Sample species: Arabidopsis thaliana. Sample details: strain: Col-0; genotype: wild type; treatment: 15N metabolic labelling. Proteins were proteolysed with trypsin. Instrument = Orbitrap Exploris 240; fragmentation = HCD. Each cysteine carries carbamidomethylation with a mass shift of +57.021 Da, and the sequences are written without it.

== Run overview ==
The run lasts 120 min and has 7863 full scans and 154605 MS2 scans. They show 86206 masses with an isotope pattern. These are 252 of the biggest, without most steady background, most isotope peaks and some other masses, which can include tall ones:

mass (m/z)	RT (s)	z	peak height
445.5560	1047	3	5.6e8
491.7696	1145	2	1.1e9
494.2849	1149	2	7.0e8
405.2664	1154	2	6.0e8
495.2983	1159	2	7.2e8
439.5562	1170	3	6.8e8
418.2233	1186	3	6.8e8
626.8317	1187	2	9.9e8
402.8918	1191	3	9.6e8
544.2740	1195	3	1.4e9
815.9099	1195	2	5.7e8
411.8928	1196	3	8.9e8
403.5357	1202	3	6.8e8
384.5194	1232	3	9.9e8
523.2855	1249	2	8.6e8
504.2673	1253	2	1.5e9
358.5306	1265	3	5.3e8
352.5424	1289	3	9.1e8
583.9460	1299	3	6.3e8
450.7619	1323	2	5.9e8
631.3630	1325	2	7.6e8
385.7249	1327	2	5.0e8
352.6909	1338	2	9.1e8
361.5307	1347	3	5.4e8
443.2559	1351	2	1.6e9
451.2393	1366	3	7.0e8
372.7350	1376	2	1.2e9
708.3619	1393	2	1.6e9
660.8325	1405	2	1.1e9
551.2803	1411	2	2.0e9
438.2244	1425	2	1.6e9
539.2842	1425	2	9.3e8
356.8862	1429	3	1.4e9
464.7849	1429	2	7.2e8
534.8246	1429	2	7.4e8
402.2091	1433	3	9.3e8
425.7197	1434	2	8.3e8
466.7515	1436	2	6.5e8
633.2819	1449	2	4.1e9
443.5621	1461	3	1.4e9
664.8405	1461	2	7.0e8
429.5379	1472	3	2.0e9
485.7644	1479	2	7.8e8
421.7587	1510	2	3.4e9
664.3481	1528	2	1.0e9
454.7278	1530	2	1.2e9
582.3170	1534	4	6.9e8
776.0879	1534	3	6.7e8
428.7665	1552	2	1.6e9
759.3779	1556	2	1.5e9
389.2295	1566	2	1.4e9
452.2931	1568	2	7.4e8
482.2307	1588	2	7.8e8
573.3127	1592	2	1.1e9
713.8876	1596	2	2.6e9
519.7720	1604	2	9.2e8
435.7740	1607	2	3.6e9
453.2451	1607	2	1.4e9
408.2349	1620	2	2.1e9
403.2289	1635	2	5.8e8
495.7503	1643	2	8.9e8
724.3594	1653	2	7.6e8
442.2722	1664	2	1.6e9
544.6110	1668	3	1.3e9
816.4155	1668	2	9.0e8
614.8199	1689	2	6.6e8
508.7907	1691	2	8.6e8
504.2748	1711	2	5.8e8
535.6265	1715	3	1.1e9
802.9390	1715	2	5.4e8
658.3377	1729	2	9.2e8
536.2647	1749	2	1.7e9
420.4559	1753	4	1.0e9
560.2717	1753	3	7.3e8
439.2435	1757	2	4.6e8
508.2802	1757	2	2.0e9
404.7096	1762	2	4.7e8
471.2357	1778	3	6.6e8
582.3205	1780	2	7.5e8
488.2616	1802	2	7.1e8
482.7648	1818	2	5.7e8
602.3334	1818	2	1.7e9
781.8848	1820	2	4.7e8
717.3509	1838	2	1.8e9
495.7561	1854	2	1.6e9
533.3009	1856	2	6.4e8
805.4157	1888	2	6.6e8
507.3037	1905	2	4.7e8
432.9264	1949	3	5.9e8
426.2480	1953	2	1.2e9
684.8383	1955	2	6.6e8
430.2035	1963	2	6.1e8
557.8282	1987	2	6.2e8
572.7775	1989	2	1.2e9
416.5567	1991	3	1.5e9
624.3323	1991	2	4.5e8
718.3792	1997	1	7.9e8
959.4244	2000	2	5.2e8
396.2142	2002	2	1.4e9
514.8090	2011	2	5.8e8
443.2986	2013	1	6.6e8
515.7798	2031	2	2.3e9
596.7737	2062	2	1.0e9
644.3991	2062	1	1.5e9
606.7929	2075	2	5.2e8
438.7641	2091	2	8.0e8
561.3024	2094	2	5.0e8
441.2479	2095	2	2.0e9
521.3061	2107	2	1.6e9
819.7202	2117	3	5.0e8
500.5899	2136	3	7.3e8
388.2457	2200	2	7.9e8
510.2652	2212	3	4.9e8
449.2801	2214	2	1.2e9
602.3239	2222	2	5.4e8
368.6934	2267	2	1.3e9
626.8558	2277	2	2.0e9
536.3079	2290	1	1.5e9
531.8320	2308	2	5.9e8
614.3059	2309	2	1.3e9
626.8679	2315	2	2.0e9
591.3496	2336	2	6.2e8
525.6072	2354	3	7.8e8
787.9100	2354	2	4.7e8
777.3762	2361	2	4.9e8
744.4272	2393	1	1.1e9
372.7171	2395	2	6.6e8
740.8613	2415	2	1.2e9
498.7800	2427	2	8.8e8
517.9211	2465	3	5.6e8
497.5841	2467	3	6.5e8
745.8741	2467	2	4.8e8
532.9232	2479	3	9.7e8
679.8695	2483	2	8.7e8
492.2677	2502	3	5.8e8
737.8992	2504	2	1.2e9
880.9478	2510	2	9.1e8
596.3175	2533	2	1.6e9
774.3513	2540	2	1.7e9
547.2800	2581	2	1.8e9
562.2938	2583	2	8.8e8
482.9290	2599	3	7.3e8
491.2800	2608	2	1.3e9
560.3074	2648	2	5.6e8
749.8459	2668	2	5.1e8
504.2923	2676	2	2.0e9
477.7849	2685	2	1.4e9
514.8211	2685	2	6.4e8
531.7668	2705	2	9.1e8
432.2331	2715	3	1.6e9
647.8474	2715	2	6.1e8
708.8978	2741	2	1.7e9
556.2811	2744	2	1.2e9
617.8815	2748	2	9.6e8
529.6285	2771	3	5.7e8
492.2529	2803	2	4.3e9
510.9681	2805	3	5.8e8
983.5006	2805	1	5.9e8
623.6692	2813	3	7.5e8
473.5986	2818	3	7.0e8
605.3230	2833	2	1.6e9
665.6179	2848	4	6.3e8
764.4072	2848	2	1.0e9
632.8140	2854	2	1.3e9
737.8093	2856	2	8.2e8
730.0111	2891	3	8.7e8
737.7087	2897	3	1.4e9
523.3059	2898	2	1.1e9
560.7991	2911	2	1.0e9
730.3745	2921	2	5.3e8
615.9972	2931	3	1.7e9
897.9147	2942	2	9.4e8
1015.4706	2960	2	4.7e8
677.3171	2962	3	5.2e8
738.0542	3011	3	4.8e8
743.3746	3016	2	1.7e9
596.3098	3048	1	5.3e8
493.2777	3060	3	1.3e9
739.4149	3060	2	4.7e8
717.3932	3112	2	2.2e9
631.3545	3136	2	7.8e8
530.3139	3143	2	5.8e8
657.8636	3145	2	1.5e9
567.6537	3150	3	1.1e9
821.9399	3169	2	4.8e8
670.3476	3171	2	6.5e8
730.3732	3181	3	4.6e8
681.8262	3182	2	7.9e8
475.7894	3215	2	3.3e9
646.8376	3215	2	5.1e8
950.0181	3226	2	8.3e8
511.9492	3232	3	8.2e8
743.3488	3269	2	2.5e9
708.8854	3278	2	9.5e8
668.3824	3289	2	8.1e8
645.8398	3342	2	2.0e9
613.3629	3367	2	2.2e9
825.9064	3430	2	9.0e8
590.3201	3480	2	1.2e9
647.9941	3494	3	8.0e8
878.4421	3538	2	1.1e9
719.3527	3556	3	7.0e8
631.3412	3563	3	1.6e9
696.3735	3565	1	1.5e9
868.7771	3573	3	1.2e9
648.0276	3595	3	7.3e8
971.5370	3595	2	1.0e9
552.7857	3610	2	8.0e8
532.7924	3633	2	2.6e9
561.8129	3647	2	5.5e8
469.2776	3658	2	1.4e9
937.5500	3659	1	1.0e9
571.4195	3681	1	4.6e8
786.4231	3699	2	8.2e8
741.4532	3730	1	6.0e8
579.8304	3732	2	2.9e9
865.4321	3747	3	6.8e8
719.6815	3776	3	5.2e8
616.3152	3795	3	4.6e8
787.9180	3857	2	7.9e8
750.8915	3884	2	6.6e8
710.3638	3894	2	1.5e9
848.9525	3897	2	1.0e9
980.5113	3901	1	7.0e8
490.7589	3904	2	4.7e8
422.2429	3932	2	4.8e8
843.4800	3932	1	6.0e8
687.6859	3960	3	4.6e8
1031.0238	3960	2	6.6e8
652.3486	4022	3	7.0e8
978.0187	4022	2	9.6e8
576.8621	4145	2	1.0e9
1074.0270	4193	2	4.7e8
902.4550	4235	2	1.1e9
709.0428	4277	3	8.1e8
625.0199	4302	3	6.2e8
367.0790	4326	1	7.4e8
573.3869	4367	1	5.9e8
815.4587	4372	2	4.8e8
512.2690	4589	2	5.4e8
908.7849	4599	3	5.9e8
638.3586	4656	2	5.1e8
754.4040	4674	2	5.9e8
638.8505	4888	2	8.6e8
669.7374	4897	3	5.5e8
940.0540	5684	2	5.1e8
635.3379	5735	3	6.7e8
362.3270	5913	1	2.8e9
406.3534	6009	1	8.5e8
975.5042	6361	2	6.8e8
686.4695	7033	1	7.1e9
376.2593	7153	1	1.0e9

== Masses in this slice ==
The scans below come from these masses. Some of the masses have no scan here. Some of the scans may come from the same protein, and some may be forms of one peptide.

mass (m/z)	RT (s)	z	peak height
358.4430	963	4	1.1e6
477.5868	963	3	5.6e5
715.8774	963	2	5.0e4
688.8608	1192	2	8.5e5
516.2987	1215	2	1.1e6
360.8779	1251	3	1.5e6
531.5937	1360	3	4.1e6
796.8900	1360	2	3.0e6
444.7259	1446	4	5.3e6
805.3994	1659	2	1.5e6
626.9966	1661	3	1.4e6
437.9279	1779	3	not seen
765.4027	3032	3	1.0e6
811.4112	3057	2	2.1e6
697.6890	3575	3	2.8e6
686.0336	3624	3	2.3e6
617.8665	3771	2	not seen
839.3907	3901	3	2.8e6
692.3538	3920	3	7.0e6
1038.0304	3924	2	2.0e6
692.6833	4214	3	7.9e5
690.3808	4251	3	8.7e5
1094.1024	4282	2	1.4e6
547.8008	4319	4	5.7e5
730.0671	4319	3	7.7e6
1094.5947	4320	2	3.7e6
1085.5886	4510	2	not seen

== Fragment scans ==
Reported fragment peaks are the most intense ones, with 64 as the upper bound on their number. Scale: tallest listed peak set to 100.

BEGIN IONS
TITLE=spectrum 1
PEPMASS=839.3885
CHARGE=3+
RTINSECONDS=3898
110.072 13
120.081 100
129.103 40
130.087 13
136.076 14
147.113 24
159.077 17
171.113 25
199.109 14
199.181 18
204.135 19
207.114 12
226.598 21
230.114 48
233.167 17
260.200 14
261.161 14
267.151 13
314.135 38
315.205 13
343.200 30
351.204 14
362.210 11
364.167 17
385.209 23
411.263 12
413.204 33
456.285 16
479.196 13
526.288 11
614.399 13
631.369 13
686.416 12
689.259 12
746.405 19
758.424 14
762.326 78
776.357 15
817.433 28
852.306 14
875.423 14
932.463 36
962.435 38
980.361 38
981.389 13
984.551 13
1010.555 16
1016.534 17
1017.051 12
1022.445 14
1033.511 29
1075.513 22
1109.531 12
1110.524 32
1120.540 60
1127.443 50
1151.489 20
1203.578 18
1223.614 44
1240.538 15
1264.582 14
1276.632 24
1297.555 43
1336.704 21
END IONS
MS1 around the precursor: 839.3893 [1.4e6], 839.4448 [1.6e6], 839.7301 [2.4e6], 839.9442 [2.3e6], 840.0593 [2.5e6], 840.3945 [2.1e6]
Candidates, best first:
* DSFDSHYQFLGVSTDADLEEIK (prob. 0.99)
Assigned peaks:
y1 147.11
y2 260.20
y5 631.37
y6 746.41
y7 817.43
y8 932.46
y9 1033.51
y10 1120.54
y12 1276.63
b6 689.26
b9 1127.44
b10 1240.54
b11 1297.56
y1-H2O 129.10
y1-NH3 130.09
y19-NH3^2 1075.51
imm(H) 110.07
imm(F) 120.08
imm(Y) 136.08

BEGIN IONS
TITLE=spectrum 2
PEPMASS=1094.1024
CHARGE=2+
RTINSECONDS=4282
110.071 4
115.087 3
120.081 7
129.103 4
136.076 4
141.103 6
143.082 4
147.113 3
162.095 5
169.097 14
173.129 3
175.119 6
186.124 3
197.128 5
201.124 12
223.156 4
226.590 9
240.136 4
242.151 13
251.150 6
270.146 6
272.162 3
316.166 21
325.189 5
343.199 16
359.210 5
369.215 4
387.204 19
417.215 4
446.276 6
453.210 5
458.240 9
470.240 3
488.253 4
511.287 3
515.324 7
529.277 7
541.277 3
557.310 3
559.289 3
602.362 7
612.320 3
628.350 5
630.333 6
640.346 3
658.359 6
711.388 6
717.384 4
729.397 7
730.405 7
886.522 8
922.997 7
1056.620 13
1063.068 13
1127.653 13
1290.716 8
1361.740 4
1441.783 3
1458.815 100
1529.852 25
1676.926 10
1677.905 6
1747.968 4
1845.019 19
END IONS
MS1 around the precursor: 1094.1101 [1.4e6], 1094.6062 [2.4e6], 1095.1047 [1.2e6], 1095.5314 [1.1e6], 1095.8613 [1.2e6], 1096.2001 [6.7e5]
Candidates, best first:
* AAVTPAFAPAYAGINGLGVSLAR (prob. 0.99)
Assigned peaks:
y1 175.12
y4 446.28
y6 602.36
y9 886.52
y11 1056.62
y12 1127.65
y13 1290.72
y14 1361.74
y15 1458.82
y16 1529.85
y17 1676.93
y18 1747.97
y19 1845.02
y19^2 923.00
b2 143.08
b3 242.15
b4 343.20
b6 511.29
b7 658.36
b8 729.40
y15-NH3 1441.78
b4-H2O 325.19
b7-H2O 640.35
b8-H2O 711.39
a2 115.09
PA-CO internal 141.10
PA internal 169.10
VT-CO internal 173.13
VT internal 201.12
APA internal 240.14
TPA internal 270.15
AVT internal 272.16
PAF internal 316.17
AVTP internal 369.22
PAFA internal 387.20
TPAF internal 417.22
imm(F) 120.08
imm(Y) 136.08

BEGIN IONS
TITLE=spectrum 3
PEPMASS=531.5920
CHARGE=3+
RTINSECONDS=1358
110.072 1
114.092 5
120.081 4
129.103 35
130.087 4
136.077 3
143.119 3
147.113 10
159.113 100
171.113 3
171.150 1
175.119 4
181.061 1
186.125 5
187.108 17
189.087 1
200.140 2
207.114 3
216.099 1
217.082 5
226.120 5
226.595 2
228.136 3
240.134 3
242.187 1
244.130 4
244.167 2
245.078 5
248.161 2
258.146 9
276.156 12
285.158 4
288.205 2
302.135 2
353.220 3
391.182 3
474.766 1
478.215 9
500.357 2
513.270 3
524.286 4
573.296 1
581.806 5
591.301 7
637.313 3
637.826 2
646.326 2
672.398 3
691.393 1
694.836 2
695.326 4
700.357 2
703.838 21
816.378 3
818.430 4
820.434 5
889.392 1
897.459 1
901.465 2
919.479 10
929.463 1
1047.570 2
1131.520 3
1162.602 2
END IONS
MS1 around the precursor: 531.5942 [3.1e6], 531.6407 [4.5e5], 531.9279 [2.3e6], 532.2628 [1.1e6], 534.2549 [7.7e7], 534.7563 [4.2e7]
Candidates, best first:
* SVDEDKTNLLSDEK (prob. 0.99)
Assigned peaks:
y1 147.11
y2 276.16
y3 391.18
y4 478.22
y5 591.30
y7 818.43
y8 919.48
y9 1047.57
y9^2 524.29
y10 1162.60
y10^2 581.81
y11^2 646.33
y12^2 703.84
b2 187.11
b3 302.14
b8 889.39
y1-H2O 129.10
y1-NH3 130.09
y2-H2O 258.15
y5-H2O 573.30
y8-H2O 901.47
y11-H2O^2 637.31
y12-H2O^2 694.84
y12-NH3^2 695.33
a2 159.11
NL-CO internal 200.14
TN internal 216.10
DE-CO internal 217.08
NL internal 228.14
DK internal 244.13
DE internal 245.08

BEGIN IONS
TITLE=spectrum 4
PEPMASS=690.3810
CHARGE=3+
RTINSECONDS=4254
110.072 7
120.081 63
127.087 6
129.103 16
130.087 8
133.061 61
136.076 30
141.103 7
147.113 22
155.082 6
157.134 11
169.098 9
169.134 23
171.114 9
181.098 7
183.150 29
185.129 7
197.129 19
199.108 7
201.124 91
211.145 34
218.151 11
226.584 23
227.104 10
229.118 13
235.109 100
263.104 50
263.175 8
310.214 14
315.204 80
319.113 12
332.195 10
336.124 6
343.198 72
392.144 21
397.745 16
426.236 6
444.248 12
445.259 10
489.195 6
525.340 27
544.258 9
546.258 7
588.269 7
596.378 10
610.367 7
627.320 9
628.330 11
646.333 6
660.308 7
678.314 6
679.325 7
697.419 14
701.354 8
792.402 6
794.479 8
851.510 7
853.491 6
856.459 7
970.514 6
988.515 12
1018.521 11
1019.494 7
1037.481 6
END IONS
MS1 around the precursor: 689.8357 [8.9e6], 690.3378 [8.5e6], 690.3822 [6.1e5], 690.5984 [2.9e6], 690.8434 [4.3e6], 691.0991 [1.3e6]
Candidates, best first:
* ALGDQLVVGVVSDEEIIANK (prob. 0.90)
Assigned peaks:
y1 147.11
y3 332.20
y9 1018.52
b2 185.13
b9 853.49
y1-H2O 129.10
y1-NH3 130.09
y12-H2O^2 628.33
a2 157.13
Probably mixed in: DFEPVLSM(ox)TPLN (2+), giving y1 133.06, b2 263.10, y3 343.20, b3 392.14, y4 444.25, b5 588.27, y6 678.31, b6 701.35

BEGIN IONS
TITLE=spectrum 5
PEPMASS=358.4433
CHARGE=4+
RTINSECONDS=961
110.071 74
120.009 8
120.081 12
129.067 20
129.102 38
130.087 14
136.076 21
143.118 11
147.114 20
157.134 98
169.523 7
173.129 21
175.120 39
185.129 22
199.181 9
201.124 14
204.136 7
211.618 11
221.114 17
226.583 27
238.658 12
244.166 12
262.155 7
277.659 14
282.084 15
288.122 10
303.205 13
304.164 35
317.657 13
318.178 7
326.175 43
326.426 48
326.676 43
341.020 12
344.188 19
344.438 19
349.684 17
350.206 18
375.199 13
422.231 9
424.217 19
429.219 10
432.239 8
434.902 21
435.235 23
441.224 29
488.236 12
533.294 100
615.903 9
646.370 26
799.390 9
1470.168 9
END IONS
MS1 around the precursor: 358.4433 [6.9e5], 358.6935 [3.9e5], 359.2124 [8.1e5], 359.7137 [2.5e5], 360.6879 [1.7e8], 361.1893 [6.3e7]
Candidates, best first:
* GAHRPIMNLHER (prob. 0.99)
Assigned peaks:
y1 175.12
y2 304.16
y3 441.22
y3^2 221.11
y4^2 277.66
y6 799.39
y10^3 434.90
y10^4 326.43
y11^4 344.19
b2 129.07
b4 422.23
b4^2 211.62
imm(H) 110.07
y10^4 M+1 326.68
y11^4 M+1 344.44
y10^3 M+1 435.24

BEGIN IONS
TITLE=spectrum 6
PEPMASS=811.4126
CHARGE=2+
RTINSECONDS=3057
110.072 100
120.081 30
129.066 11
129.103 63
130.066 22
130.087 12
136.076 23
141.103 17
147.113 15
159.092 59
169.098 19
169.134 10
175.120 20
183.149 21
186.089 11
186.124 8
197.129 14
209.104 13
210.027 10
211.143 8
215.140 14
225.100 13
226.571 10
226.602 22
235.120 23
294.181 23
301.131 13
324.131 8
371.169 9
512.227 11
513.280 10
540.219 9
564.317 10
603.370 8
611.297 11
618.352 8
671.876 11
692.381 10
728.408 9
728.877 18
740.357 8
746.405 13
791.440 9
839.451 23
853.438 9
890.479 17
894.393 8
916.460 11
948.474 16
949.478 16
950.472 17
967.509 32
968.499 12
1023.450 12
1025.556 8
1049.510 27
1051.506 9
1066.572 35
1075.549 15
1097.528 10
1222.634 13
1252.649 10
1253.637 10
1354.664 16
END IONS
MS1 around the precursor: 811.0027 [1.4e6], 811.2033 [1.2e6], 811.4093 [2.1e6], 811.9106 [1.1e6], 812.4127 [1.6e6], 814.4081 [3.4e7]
Candidates, best first:
* APVTGVEGSLSGCLFK (prob. 0.90)
Assigned peaks:
y1 147.11
y2 294.18
y9 968.50
y10 1097.53
y12 1253.64
y13 1354.66
b2 169.10
y1-H2O 129.10
y1-NH3 130.09
y9-H2O 950.47
a2 141.10
imm(F) 120.08

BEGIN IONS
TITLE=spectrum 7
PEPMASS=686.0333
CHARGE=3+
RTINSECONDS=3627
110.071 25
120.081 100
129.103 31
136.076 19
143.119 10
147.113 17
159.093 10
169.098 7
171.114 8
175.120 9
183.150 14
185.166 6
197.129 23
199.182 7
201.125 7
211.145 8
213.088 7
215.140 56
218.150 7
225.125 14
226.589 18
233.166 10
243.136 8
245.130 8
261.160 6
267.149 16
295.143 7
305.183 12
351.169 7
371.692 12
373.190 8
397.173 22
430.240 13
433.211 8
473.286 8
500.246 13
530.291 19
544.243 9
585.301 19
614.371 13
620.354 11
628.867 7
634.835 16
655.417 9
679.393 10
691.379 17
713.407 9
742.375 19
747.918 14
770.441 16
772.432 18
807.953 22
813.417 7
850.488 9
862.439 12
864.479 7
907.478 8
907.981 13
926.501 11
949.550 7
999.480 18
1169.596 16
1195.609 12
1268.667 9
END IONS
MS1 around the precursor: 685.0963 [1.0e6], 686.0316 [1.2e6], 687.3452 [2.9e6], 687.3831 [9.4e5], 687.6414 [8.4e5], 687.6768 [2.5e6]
Candidates, best first:
* ELGDFLLVGIHNDQTVSAK (prob. 0.99)
Assigned peaks:
y1 147.11
y2 218.15
y3 305.18
y8 862.44
y9 999.48
y9^2 500.25
y11 1169.60
y11^2 585.30
y12 1268.67
y12^2 634.84
y13^2 691.38
y14^2 747.92
y17^2 907.48
b2 243.14
y1-H2O 129.10
y2-NH3 201.13
b2-H2O 225.13
b4-H2O 397.17
b5-H2O 544.24
b9-H2O 926.50
a2 215.14
LG-CO internal 143.12
LG internal 171.11
FL-CO internal 233.17
FL internal 261.16
LGDF internal 433.21
imm(H) 110.07
imm(F) 120.08
y17^2 M+1 907.98

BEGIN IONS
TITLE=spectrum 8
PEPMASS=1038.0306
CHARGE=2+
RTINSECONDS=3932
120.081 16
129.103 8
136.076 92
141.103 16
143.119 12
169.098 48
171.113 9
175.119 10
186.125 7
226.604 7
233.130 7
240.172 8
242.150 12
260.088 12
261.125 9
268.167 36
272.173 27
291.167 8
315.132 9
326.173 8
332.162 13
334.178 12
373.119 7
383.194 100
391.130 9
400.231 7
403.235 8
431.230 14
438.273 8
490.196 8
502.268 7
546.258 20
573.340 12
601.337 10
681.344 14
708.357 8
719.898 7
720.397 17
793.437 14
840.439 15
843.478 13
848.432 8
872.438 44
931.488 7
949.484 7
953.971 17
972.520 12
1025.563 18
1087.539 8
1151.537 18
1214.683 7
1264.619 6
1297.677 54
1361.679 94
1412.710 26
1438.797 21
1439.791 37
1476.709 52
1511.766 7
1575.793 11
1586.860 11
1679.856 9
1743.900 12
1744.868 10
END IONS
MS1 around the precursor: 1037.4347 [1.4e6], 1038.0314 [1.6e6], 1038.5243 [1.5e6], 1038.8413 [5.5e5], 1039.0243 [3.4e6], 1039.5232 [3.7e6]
Candidates, best first:
* GDSMVFPQGLLHFQLNSGK (prob. 0.90)
Assigned peaks:
y3 291.17
y13 1438.80
y13^2 719.90
y14^2 793.44
b3 260.09
b4 391.13
b5 490.20
y1-H2O 129.10
y2-H2O 186.13
y9-H2O 1025.56
b4-H2O 373.12
b12-H2O 1264.62
imm(F) 120.08
Probably mixed in: GIYPAVDPLDSTSTM(ox)LQPR (2+), giving b2 171.11, y1 175.12, y2 272.17, b3 334.18, y3 400.23, b4 431.23, b5 502.27, b6 601.34, y7 848.43, y8 949.48, y10 1151.54, y12 1361.68, y13 1476.71

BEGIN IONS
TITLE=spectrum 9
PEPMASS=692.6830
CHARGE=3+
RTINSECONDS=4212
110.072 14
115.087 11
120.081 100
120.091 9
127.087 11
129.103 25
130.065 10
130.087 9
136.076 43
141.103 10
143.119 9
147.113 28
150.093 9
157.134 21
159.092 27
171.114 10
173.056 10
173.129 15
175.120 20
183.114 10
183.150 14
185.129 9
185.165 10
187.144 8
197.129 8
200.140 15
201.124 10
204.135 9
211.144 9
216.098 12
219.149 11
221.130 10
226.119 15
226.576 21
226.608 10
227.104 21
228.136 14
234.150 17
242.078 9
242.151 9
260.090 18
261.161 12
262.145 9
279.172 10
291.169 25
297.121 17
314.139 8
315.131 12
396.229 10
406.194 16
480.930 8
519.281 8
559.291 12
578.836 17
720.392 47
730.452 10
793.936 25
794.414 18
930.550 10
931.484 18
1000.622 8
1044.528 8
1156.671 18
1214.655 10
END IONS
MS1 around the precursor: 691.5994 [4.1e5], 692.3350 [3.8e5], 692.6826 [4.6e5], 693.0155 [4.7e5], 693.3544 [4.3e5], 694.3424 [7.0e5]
Against scan 8, this peptide measures about 0.98 Da heavier. Recurring here: that scan's b3 and y3. Moved by the same mass, divided by the ion's charge: scan 8's y13^2 to 720.39, y14^2 to 793.94.
Candidates, best first:
* GDSMVFPQGLLHFQLN(deam)SGK (prob. 0.99)
Assigned peaks:
y1 147.11
y2 204.14
y3 291.17
y4 406.19
y5 519.28
y7 794.41
y8 931.48
y11 1214.66
y13^2 720.39
y14^2 793.94
b2 173.06
b3 260.09
y1-H2O 129.10
y1-NH3 130.09
b3-H2O 242.08
PQGL internal 396.23
imm(H) 110.07
imm(F) 120.08

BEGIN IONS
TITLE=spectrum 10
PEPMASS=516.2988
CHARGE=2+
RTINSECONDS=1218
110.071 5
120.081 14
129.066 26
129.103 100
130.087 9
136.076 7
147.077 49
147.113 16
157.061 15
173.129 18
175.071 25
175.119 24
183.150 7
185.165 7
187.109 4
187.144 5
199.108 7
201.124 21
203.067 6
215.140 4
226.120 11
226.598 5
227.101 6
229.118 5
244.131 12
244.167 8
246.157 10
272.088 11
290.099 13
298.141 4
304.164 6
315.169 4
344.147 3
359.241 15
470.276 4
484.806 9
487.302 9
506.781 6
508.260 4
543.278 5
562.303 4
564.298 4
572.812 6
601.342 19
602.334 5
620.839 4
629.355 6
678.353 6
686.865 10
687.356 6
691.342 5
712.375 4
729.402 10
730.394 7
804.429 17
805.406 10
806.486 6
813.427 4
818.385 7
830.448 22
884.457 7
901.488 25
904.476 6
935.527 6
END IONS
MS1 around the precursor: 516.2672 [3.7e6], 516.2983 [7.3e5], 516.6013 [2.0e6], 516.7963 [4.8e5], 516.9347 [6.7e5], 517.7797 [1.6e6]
Candidates, best first:
* KVLEFGNPK (prob. 0.85)
Assigned peaks:
y1 147.11
y2 244.17
y5 562.30
y6 691.34
y7 804.43
y1-H2O 129.10
y1-NH3 130.09
imm(F) 120.08

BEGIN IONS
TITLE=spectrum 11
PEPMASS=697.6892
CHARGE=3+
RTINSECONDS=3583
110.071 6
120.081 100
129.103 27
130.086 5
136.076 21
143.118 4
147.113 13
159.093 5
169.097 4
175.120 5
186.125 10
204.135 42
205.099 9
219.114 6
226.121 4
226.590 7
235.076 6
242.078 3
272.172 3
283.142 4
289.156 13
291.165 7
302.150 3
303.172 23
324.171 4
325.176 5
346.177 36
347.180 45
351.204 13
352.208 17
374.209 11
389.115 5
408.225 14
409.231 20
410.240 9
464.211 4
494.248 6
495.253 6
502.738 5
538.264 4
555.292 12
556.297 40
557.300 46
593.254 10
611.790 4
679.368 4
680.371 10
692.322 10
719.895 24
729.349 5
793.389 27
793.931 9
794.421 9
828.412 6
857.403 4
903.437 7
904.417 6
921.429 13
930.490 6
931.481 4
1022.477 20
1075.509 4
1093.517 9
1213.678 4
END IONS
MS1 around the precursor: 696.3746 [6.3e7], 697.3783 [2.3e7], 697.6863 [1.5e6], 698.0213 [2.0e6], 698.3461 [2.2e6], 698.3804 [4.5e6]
Compared with scan 9, the neutral mass is about 15.02 Da heavier. The peaks in common include that scan's y1, y2 and y3.
Candidates, best first:
* GDSM(ox)VFPQGLLHFQLNSGK (prob. 0.90)
Assigned peaks:
y1 147.11
y2 204.14
y3 291.17
y8 930.49
y11 1213.68
y13^2 719.90
y1-H2O 129.10
y1-NH3 130.09
y2-H2O 186.13
b3-H2O 242.08
b4-H2O 389.12
PQG internal 283.14
imm(H) 110.07
imm(F) 120.08

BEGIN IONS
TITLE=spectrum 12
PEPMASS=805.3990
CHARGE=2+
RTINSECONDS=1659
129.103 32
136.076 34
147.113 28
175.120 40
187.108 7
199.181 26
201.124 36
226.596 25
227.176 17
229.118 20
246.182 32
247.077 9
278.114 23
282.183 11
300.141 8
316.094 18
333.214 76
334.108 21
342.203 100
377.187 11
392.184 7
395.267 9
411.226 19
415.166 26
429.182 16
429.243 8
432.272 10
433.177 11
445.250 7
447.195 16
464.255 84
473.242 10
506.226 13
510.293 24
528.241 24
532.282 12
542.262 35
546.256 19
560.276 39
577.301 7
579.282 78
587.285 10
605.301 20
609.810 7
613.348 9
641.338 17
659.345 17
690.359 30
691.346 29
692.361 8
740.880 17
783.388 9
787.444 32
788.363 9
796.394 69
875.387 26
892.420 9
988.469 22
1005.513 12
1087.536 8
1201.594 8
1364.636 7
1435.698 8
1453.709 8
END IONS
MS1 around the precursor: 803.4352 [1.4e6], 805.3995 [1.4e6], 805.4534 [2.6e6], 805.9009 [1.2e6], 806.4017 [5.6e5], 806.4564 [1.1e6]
Candidates, best first:
* EVYNVLSDEETRR (prob. 0.99)
Assigned peaks:
y1 175.12
y3 432.27
y5 690.36
y7 892.42
y8 1005.51
y10^2 609.81
y11^2 691.35
y12^2 740.88
b2 229.12
b3 392.18
b4 506.23
b5 605.30
b12 1435.70
y6-NH3 788.36
y7-NH3 875.39
y8-NH3 988.47
y9-NH3 1087.54
y10-NH3 1201.59
y11-NH3 1364.64
b5-H2O 587.29
a2 201.12
a5 577.30
precursor-H2O^2 796.39
VYN internal 377.19
imm(Y) 136.08

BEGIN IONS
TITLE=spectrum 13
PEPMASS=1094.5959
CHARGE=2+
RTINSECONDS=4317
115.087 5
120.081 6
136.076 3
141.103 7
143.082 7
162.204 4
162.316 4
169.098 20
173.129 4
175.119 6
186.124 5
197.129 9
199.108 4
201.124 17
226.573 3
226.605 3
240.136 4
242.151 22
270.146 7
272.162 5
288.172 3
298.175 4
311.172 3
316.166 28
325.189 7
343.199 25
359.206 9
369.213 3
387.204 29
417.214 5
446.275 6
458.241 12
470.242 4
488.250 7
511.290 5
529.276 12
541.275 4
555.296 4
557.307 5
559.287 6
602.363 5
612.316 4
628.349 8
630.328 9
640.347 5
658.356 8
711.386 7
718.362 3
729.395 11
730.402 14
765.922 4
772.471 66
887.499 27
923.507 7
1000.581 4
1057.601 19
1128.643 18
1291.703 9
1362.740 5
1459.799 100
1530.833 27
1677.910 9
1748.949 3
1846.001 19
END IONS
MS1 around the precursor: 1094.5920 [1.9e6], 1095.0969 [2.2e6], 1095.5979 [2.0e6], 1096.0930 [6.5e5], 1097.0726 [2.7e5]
Relative to scan 2, the neutral mass is about 0.99 Da heavier. Shared peaks include scan 2's b3, b4, b6, b7, b8, y1, y4 and y6. Shifted by that mass: that scan's y9 to 887.50, y11 to 1057.60, y12 to 1128.64, y13 to 1291.70, y14 to 1362.74.
Candidates, best first:
* AAVTPAFAPAYAGIN(deam)GLGVSLAR (prob. 0.99)
Assigned peaks:
y1 175.12
y4 446.28
y6 602.36
y8 772.47
y9 887.50
y10 1000.58
y11 1057.60
y12 1128.64
y13 1291.70
y14 1362.74
y15 1459.80
y15^2 730.40
y16 1530.83
y16^2 765.92
y17 1677.91
y18 1748.95
y19 1846.00
y19^2 923.51
b2 143.08
b3 242.15
b4 343.20
b6 511.29
b7 658.36
b8 729.40
b4-H2O 325.19
b7-H2O 640.35
b8-H2O 711.39
a2 115.09
PA-CO internal 141.10
PA internal 169.10
VT-CO internal 173.13
TP internal 199.11
VT internal 201.12
APA internal 240.14
TPA internal 270.15
AVT internal 272.16
VTP internal 298.18
PAF internal 316.17
AVTP internal 369.21
PAFA internal 387.20
TPAF internal 417.21
PAFAPA internal 555.30
imm(F) 120.08
imm(Y) 136.08

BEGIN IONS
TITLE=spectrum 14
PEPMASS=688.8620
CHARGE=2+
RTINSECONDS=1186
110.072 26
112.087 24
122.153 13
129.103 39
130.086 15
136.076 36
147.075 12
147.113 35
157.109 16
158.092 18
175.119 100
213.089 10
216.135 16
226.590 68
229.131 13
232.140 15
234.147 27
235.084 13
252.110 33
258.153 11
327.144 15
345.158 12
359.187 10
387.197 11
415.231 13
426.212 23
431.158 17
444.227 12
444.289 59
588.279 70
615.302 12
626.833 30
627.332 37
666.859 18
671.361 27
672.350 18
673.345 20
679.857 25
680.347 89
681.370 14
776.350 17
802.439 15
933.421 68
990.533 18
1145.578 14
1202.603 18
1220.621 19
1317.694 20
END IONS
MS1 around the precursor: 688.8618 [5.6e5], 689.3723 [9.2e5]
Candidates, best first:
* RTEGVSSTDIVGR (prob. 0.99)
Assigned peaks:
y1 175.12
y2 232.14
y4 444.29
y10 990.53
y12 1220.62
b2 258.15
b3 387.20
b4 444.23
b9 933.42
b11 1145.58
b12 1202.60
y1-H2O 157.11
y1-NH3 158.09
b4-H2O 426.21
precursor-H2O^2 679.86
precursor-NH3^2 680.35
imm(R-NH3) 112.09

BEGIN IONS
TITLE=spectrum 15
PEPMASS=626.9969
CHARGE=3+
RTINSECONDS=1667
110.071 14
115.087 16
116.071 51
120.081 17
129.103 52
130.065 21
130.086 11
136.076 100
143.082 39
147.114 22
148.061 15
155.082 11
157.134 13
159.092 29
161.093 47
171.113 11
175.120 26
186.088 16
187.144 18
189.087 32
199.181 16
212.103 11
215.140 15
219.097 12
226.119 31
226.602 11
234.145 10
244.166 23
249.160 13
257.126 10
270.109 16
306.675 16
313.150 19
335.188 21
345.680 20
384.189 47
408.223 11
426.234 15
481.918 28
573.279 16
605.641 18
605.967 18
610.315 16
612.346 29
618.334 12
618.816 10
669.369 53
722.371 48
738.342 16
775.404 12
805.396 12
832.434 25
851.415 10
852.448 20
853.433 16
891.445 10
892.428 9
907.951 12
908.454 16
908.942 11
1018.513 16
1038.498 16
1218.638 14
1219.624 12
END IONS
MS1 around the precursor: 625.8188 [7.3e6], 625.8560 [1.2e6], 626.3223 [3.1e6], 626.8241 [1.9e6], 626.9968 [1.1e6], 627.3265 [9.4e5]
Relative to scan 12, this peptide measures about 269.19 Da heavier. Recurring here: that scan's y1 and y7. Shifted by that mass: that scan's b4 to 775.40 (b6 here).
Candidates, best first:
* LREVYNVLSDEETRR (prob. 0.90)
Assigned peaks:
y1 175.12
y5^2 345.68
y6 805.40
y7 892.43
b6 775.40
imm(Y) 136.08

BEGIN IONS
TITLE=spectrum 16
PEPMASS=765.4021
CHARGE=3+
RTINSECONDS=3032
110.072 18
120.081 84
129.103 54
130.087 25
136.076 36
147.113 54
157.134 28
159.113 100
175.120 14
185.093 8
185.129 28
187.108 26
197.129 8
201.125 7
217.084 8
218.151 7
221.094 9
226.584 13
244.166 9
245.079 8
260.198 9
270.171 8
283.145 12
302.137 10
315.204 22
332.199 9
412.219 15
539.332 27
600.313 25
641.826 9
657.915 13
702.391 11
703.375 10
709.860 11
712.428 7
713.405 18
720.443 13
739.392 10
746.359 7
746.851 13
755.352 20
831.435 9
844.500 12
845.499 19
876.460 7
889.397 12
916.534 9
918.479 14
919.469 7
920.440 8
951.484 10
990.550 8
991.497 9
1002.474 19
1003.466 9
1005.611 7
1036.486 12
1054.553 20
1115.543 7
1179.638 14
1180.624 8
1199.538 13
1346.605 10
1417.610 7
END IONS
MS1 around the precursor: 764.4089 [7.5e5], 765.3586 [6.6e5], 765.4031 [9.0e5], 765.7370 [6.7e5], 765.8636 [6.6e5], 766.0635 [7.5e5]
Relative to scan 3, this peptide measures about 701.43 Da heavier. The peaks in common include that scan's b2, b3, b8 and y1. Shifted by that mass, divided by the ion's charge: scan 3's y4 to 1179.64 (y10 here), y12^2 to 1054.55 (y18^2 here).
Candidates, best first:
* SVDEDKTNLLSDEKFAELIK (prob. 0.90)
Assigned peaks:
y1 147.11
y2 260.20
y6 720.44
y10 1179.64
y18^2 1054.55
b2 187.11
b3 302.14
b8 889.40
b9 1002.47
b10 1115.54
y1-H2O 129.10
y1-NH3 130.09
a2 159.11
imm(F) 120.08

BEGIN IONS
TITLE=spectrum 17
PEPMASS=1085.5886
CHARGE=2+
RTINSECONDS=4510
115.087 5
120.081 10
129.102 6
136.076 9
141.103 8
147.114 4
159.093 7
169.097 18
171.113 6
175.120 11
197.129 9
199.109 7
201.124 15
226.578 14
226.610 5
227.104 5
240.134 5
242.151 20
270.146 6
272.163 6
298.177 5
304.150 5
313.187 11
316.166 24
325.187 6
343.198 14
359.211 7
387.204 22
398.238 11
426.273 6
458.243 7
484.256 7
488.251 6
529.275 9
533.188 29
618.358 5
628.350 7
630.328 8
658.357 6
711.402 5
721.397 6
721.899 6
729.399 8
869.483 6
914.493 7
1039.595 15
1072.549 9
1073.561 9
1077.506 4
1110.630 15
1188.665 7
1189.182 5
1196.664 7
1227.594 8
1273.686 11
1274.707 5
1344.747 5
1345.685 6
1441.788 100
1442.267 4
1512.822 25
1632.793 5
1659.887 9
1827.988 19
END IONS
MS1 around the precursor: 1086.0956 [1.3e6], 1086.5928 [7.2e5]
Compared with scan 2, the neutral mass is about 17.03 Da lighter. The peaks in common include that scan's b3, b4, b7, b8 and y1. Moved by the same mass: that scan's y9 to 869.48, y11 to 1039.60, y12 to 1110.63, y13 to 1273.69, y15 to 1441.79.
Candidates, best first:
* AAVTPAFAPAYAGIN(-nh3)GLGVSLAR (prob. 0.65)
Assigned peaks:
y1 175.12
y9 869.48
y11 1039.60
y12 1110.63
y13 1273.69
y14 1344.75
y15 1441.79
y15^2 721.40
y16 1512.82
y17 1659.89
y19 1827.99
y19^2 914.49
b3 242.15
b4 343.20
b7 658.36
b8 729.40
y13-H2O^2 628.35
b4-H2O 325.19
a2 115.09
PA-CO internal 141.10
PA internal 169.10
AV internal 171.11
TP internal 199.11
VT internal 201.12
APA internal 240.13
TPA internal 270.15
AVT internal 272.16
VTP internal 298.18
PAF internal 316.17
PAFA internal 387.20
PAFAP internal 484.26
imm(F) 120.08
imm(Y) 136.08
y15^2 M+1 721.90

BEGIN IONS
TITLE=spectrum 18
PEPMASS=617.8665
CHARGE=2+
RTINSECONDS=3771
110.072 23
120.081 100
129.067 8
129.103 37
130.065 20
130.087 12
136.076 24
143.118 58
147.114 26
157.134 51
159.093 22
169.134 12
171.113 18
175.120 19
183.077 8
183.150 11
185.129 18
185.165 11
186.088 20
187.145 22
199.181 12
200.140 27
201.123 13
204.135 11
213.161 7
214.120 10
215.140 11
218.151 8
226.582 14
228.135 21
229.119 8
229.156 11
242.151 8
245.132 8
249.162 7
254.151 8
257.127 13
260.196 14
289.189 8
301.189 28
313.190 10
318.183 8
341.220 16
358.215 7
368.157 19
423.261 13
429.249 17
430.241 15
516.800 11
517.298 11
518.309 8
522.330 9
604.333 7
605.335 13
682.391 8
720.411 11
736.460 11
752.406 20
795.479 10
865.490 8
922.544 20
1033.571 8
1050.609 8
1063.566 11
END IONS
Candidates, best first:
* ALQWTLVYLK (prob. 0.99)
Assigned peaks:
y1 147.11
y2 260.20
y3 423.26
y4 522.33
y6 736.46
y7 922.54
y8 1050.61
b2 185.13
b3 313.19
y1-H2O 129.10
y1-NH3 130.09
y8-NH3 1033.57
y8-H2O^2 516.80
y8-NH3^2 517.30
a2 157.13
imm(Y) 136.08
imm(W) 159.09

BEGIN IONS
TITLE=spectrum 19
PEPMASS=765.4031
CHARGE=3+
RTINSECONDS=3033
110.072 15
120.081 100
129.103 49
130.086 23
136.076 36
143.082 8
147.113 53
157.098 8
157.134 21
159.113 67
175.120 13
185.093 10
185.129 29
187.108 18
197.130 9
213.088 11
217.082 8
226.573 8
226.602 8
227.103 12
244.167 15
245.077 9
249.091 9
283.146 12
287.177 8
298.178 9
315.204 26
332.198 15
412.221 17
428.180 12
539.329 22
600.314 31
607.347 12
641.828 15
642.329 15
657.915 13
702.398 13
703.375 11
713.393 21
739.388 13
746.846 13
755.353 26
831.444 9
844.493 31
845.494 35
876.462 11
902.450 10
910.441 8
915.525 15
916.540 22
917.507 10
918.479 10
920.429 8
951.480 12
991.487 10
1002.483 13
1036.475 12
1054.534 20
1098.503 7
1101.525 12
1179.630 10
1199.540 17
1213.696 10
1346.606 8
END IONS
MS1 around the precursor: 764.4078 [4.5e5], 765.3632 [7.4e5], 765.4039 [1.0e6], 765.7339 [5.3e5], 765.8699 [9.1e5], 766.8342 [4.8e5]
Same precursor as scan 16 and at about the same time. Shared peaks include that scan's b2, b9, y1 and y10.
Candidates, best first:
* SVDEDKTNLLSDEKFAELIK (prob. 0.60)
Assigned peaks:
y1 147.11
y10 1179.63
b2 187.11
b9 1002.48
y1-H2O 129.10
y1-NH3 130.09
a2 159.11
imm(F) 120.08
Probably mixed in: M(ox)TPTKPMVVETFSEYPPLGR (3+), giving y1 175.12, b2 249.09, y5 539.33, y6 702.40, y7 831.44, b8 902.45

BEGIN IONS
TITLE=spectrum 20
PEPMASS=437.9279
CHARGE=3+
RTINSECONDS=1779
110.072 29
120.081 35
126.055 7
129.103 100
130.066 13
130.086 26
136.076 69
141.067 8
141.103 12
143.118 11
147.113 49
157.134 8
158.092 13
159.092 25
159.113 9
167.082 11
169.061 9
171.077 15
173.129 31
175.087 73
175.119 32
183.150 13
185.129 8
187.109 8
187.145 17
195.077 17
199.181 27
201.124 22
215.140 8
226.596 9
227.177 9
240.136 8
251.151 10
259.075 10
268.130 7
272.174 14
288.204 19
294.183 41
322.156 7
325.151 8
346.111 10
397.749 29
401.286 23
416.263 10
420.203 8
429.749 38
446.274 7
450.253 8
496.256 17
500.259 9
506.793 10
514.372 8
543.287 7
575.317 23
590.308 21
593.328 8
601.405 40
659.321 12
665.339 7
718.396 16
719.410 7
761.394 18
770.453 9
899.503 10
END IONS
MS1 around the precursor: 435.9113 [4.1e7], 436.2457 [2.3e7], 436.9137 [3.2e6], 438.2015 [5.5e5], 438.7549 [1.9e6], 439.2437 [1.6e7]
Candidates, best first:
* VSLLEEQIKPR (prob. 0.90)
Assigned peaks:
y1 175.12
y2 272.17
y6 770.45
y7 899.50
y7^2 450.25
y8^2 506.79
b2 187.11
y1-NH3 158.09
a2 159.11

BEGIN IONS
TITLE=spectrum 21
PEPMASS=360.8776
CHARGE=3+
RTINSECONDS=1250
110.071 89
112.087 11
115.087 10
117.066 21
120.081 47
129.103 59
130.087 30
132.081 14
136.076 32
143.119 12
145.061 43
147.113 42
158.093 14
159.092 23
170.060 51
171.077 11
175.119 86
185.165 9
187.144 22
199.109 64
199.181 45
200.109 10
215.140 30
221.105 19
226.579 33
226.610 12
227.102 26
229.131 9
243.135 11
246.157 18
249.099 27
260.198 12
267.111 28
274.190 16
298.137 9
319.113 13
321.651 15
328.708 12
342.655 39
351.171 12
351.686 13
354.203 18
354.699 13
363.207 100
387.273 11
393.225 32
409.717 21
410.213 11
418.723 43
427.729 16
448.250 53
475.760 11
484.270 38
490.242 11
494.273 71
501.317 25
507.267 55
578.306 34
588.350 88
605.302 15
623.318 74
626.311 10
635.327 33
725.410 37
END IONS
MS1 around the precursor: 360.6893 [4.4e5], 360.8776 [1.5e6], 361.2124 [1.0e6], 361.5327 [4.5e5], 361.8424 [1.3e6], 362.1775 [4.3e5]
Candidates, best first:
* LLEHSNLVR (prob. 0.99)
Assigned peaks:
y1 175.12
y2 274.19
y3 387.27
y4 501.32
y5 588.35
y6 725.41
y6^2 363.21
y7^2 427.73
y8^2 484.27
y1-NH3 158.09
y6-H2O^2 354.20
y6-NH3^2 354.70
y7-H2O^2 418.72
y8-NH3^2 475.76
a2 199.18
imm(H) 110.07
imm(R-NH3) 112.09

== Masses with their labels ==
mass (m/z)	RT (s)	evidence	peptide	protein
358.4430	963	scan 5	GAHRPIMNLHER	PECT1
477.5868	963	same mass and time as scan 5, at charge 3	GAHRPIMNLHER	PECT1
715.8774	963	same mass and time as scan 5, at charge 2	GAHRPIMNLHER	PECT1
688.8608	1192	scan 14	RTEGVSSTDIVGR	PECT1
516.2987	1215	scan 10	KVLEFGNPK	hypothetical protein (A0A178W6R0)
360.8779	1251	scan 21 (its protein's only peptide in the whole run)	LLEHSNLVR	MTX1 (rests on one peptide)
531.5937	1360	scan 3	SVDEDKTNLLSDEK	ndhT
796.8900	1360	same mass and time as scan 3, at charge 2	SVDEDKTNLLSDEK	ndhT
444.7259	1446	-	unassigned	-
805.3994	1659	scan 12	EVYNVLSDEETRR	ndhT
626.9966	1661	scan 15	LREVYNVLSDEETRR	ndhT
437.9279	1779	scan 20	VSLLEEQIKPR	At1g10490
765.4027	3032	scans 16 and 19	SVDEDKTNLLSDEKFAELIK	ndhT
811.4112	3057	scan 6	APVTGVEGSLSGCLFK	At1g10490
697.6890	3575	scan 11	GDSM(ox)VFPQGLLHFQLNSGK	GER3
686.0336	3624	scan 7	ELGDFLLVGIHNDQTVSAK	PECT1
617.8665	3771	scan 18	ALQWTLVYLK	hypothetical protein (A0A178W6R0)
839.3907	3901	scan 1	DSFDSHYQFLGVSTDADLEEIK	ndhT
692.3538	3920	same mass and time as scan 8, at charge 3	GDSMVFPQGLLHFQLNSGK	GER3
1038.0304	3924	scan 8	GDSMVFPQGLLHFQLNSGK	GER3
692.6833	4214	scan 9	GDSMVFPQGLLHFQLN(deam)SGK	GER3
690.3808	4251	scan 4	ALGDQLVVGVVSDEEIIANK	PECT1
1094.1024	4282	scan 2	AAVTPAFAPAYAGINGLGVSLAR	GER3
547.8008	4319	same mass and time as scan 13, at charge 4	AAVTPAFAPAYAGIN(deam)GLGVSLAR	GER3
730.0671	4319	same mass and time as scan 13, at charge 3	AAVTPAFAPAYAGIN(deam)GLGVSLAR	GER3
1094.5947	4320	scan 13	AAVTPAFAPAYAGIN(deam)GLGVSLAR	GER3
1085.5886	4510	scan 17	AAVTPAFAPAYAGIN(-nh3)GLGVSLAR (uncertain)	GER3, if the peptide is right

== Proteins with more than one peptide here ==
- Scans 1, 3, 12, 15 and 16: 5 peptides of NAD(P)H-quinone oxidoreductase subunit T, chloroplastic (ndhT, Q9SMS0). These scans cover residues 82-123 and 152-166 of its 249 residues. Scan 19 may belong here too.
- Scans 2, 8, 9, 11 and 13: 2 peptides of Germin-like protein subfamily 3 member 3 (GER3, P94072). These scans cover residues 69-91 and 138-156 of its 211 residues. Scan 17 may belong here too.
- Scans 4, 5, 7 and 14: 4 peptides of Ethanolamine-phosphate cytidylyltransferase (PECT1, Q9ZVI9). These scans cover residues 79-98, 176-188, 279-297 and 299-310 of its 421 residues.
- Scans 6 and 20: 2 peptides of RNA cytidine acetyltransferase 1 (At1g10490, Q9XIK4). These scans cover residues 436-451 and 672-682 of its 1028 residues.
- Scans 10 and 18: 2 peptides of hypothetical protein (At1g68300, A0A178W6R0). These scans cover residues 25-34 and 100-108 of its 160 residues.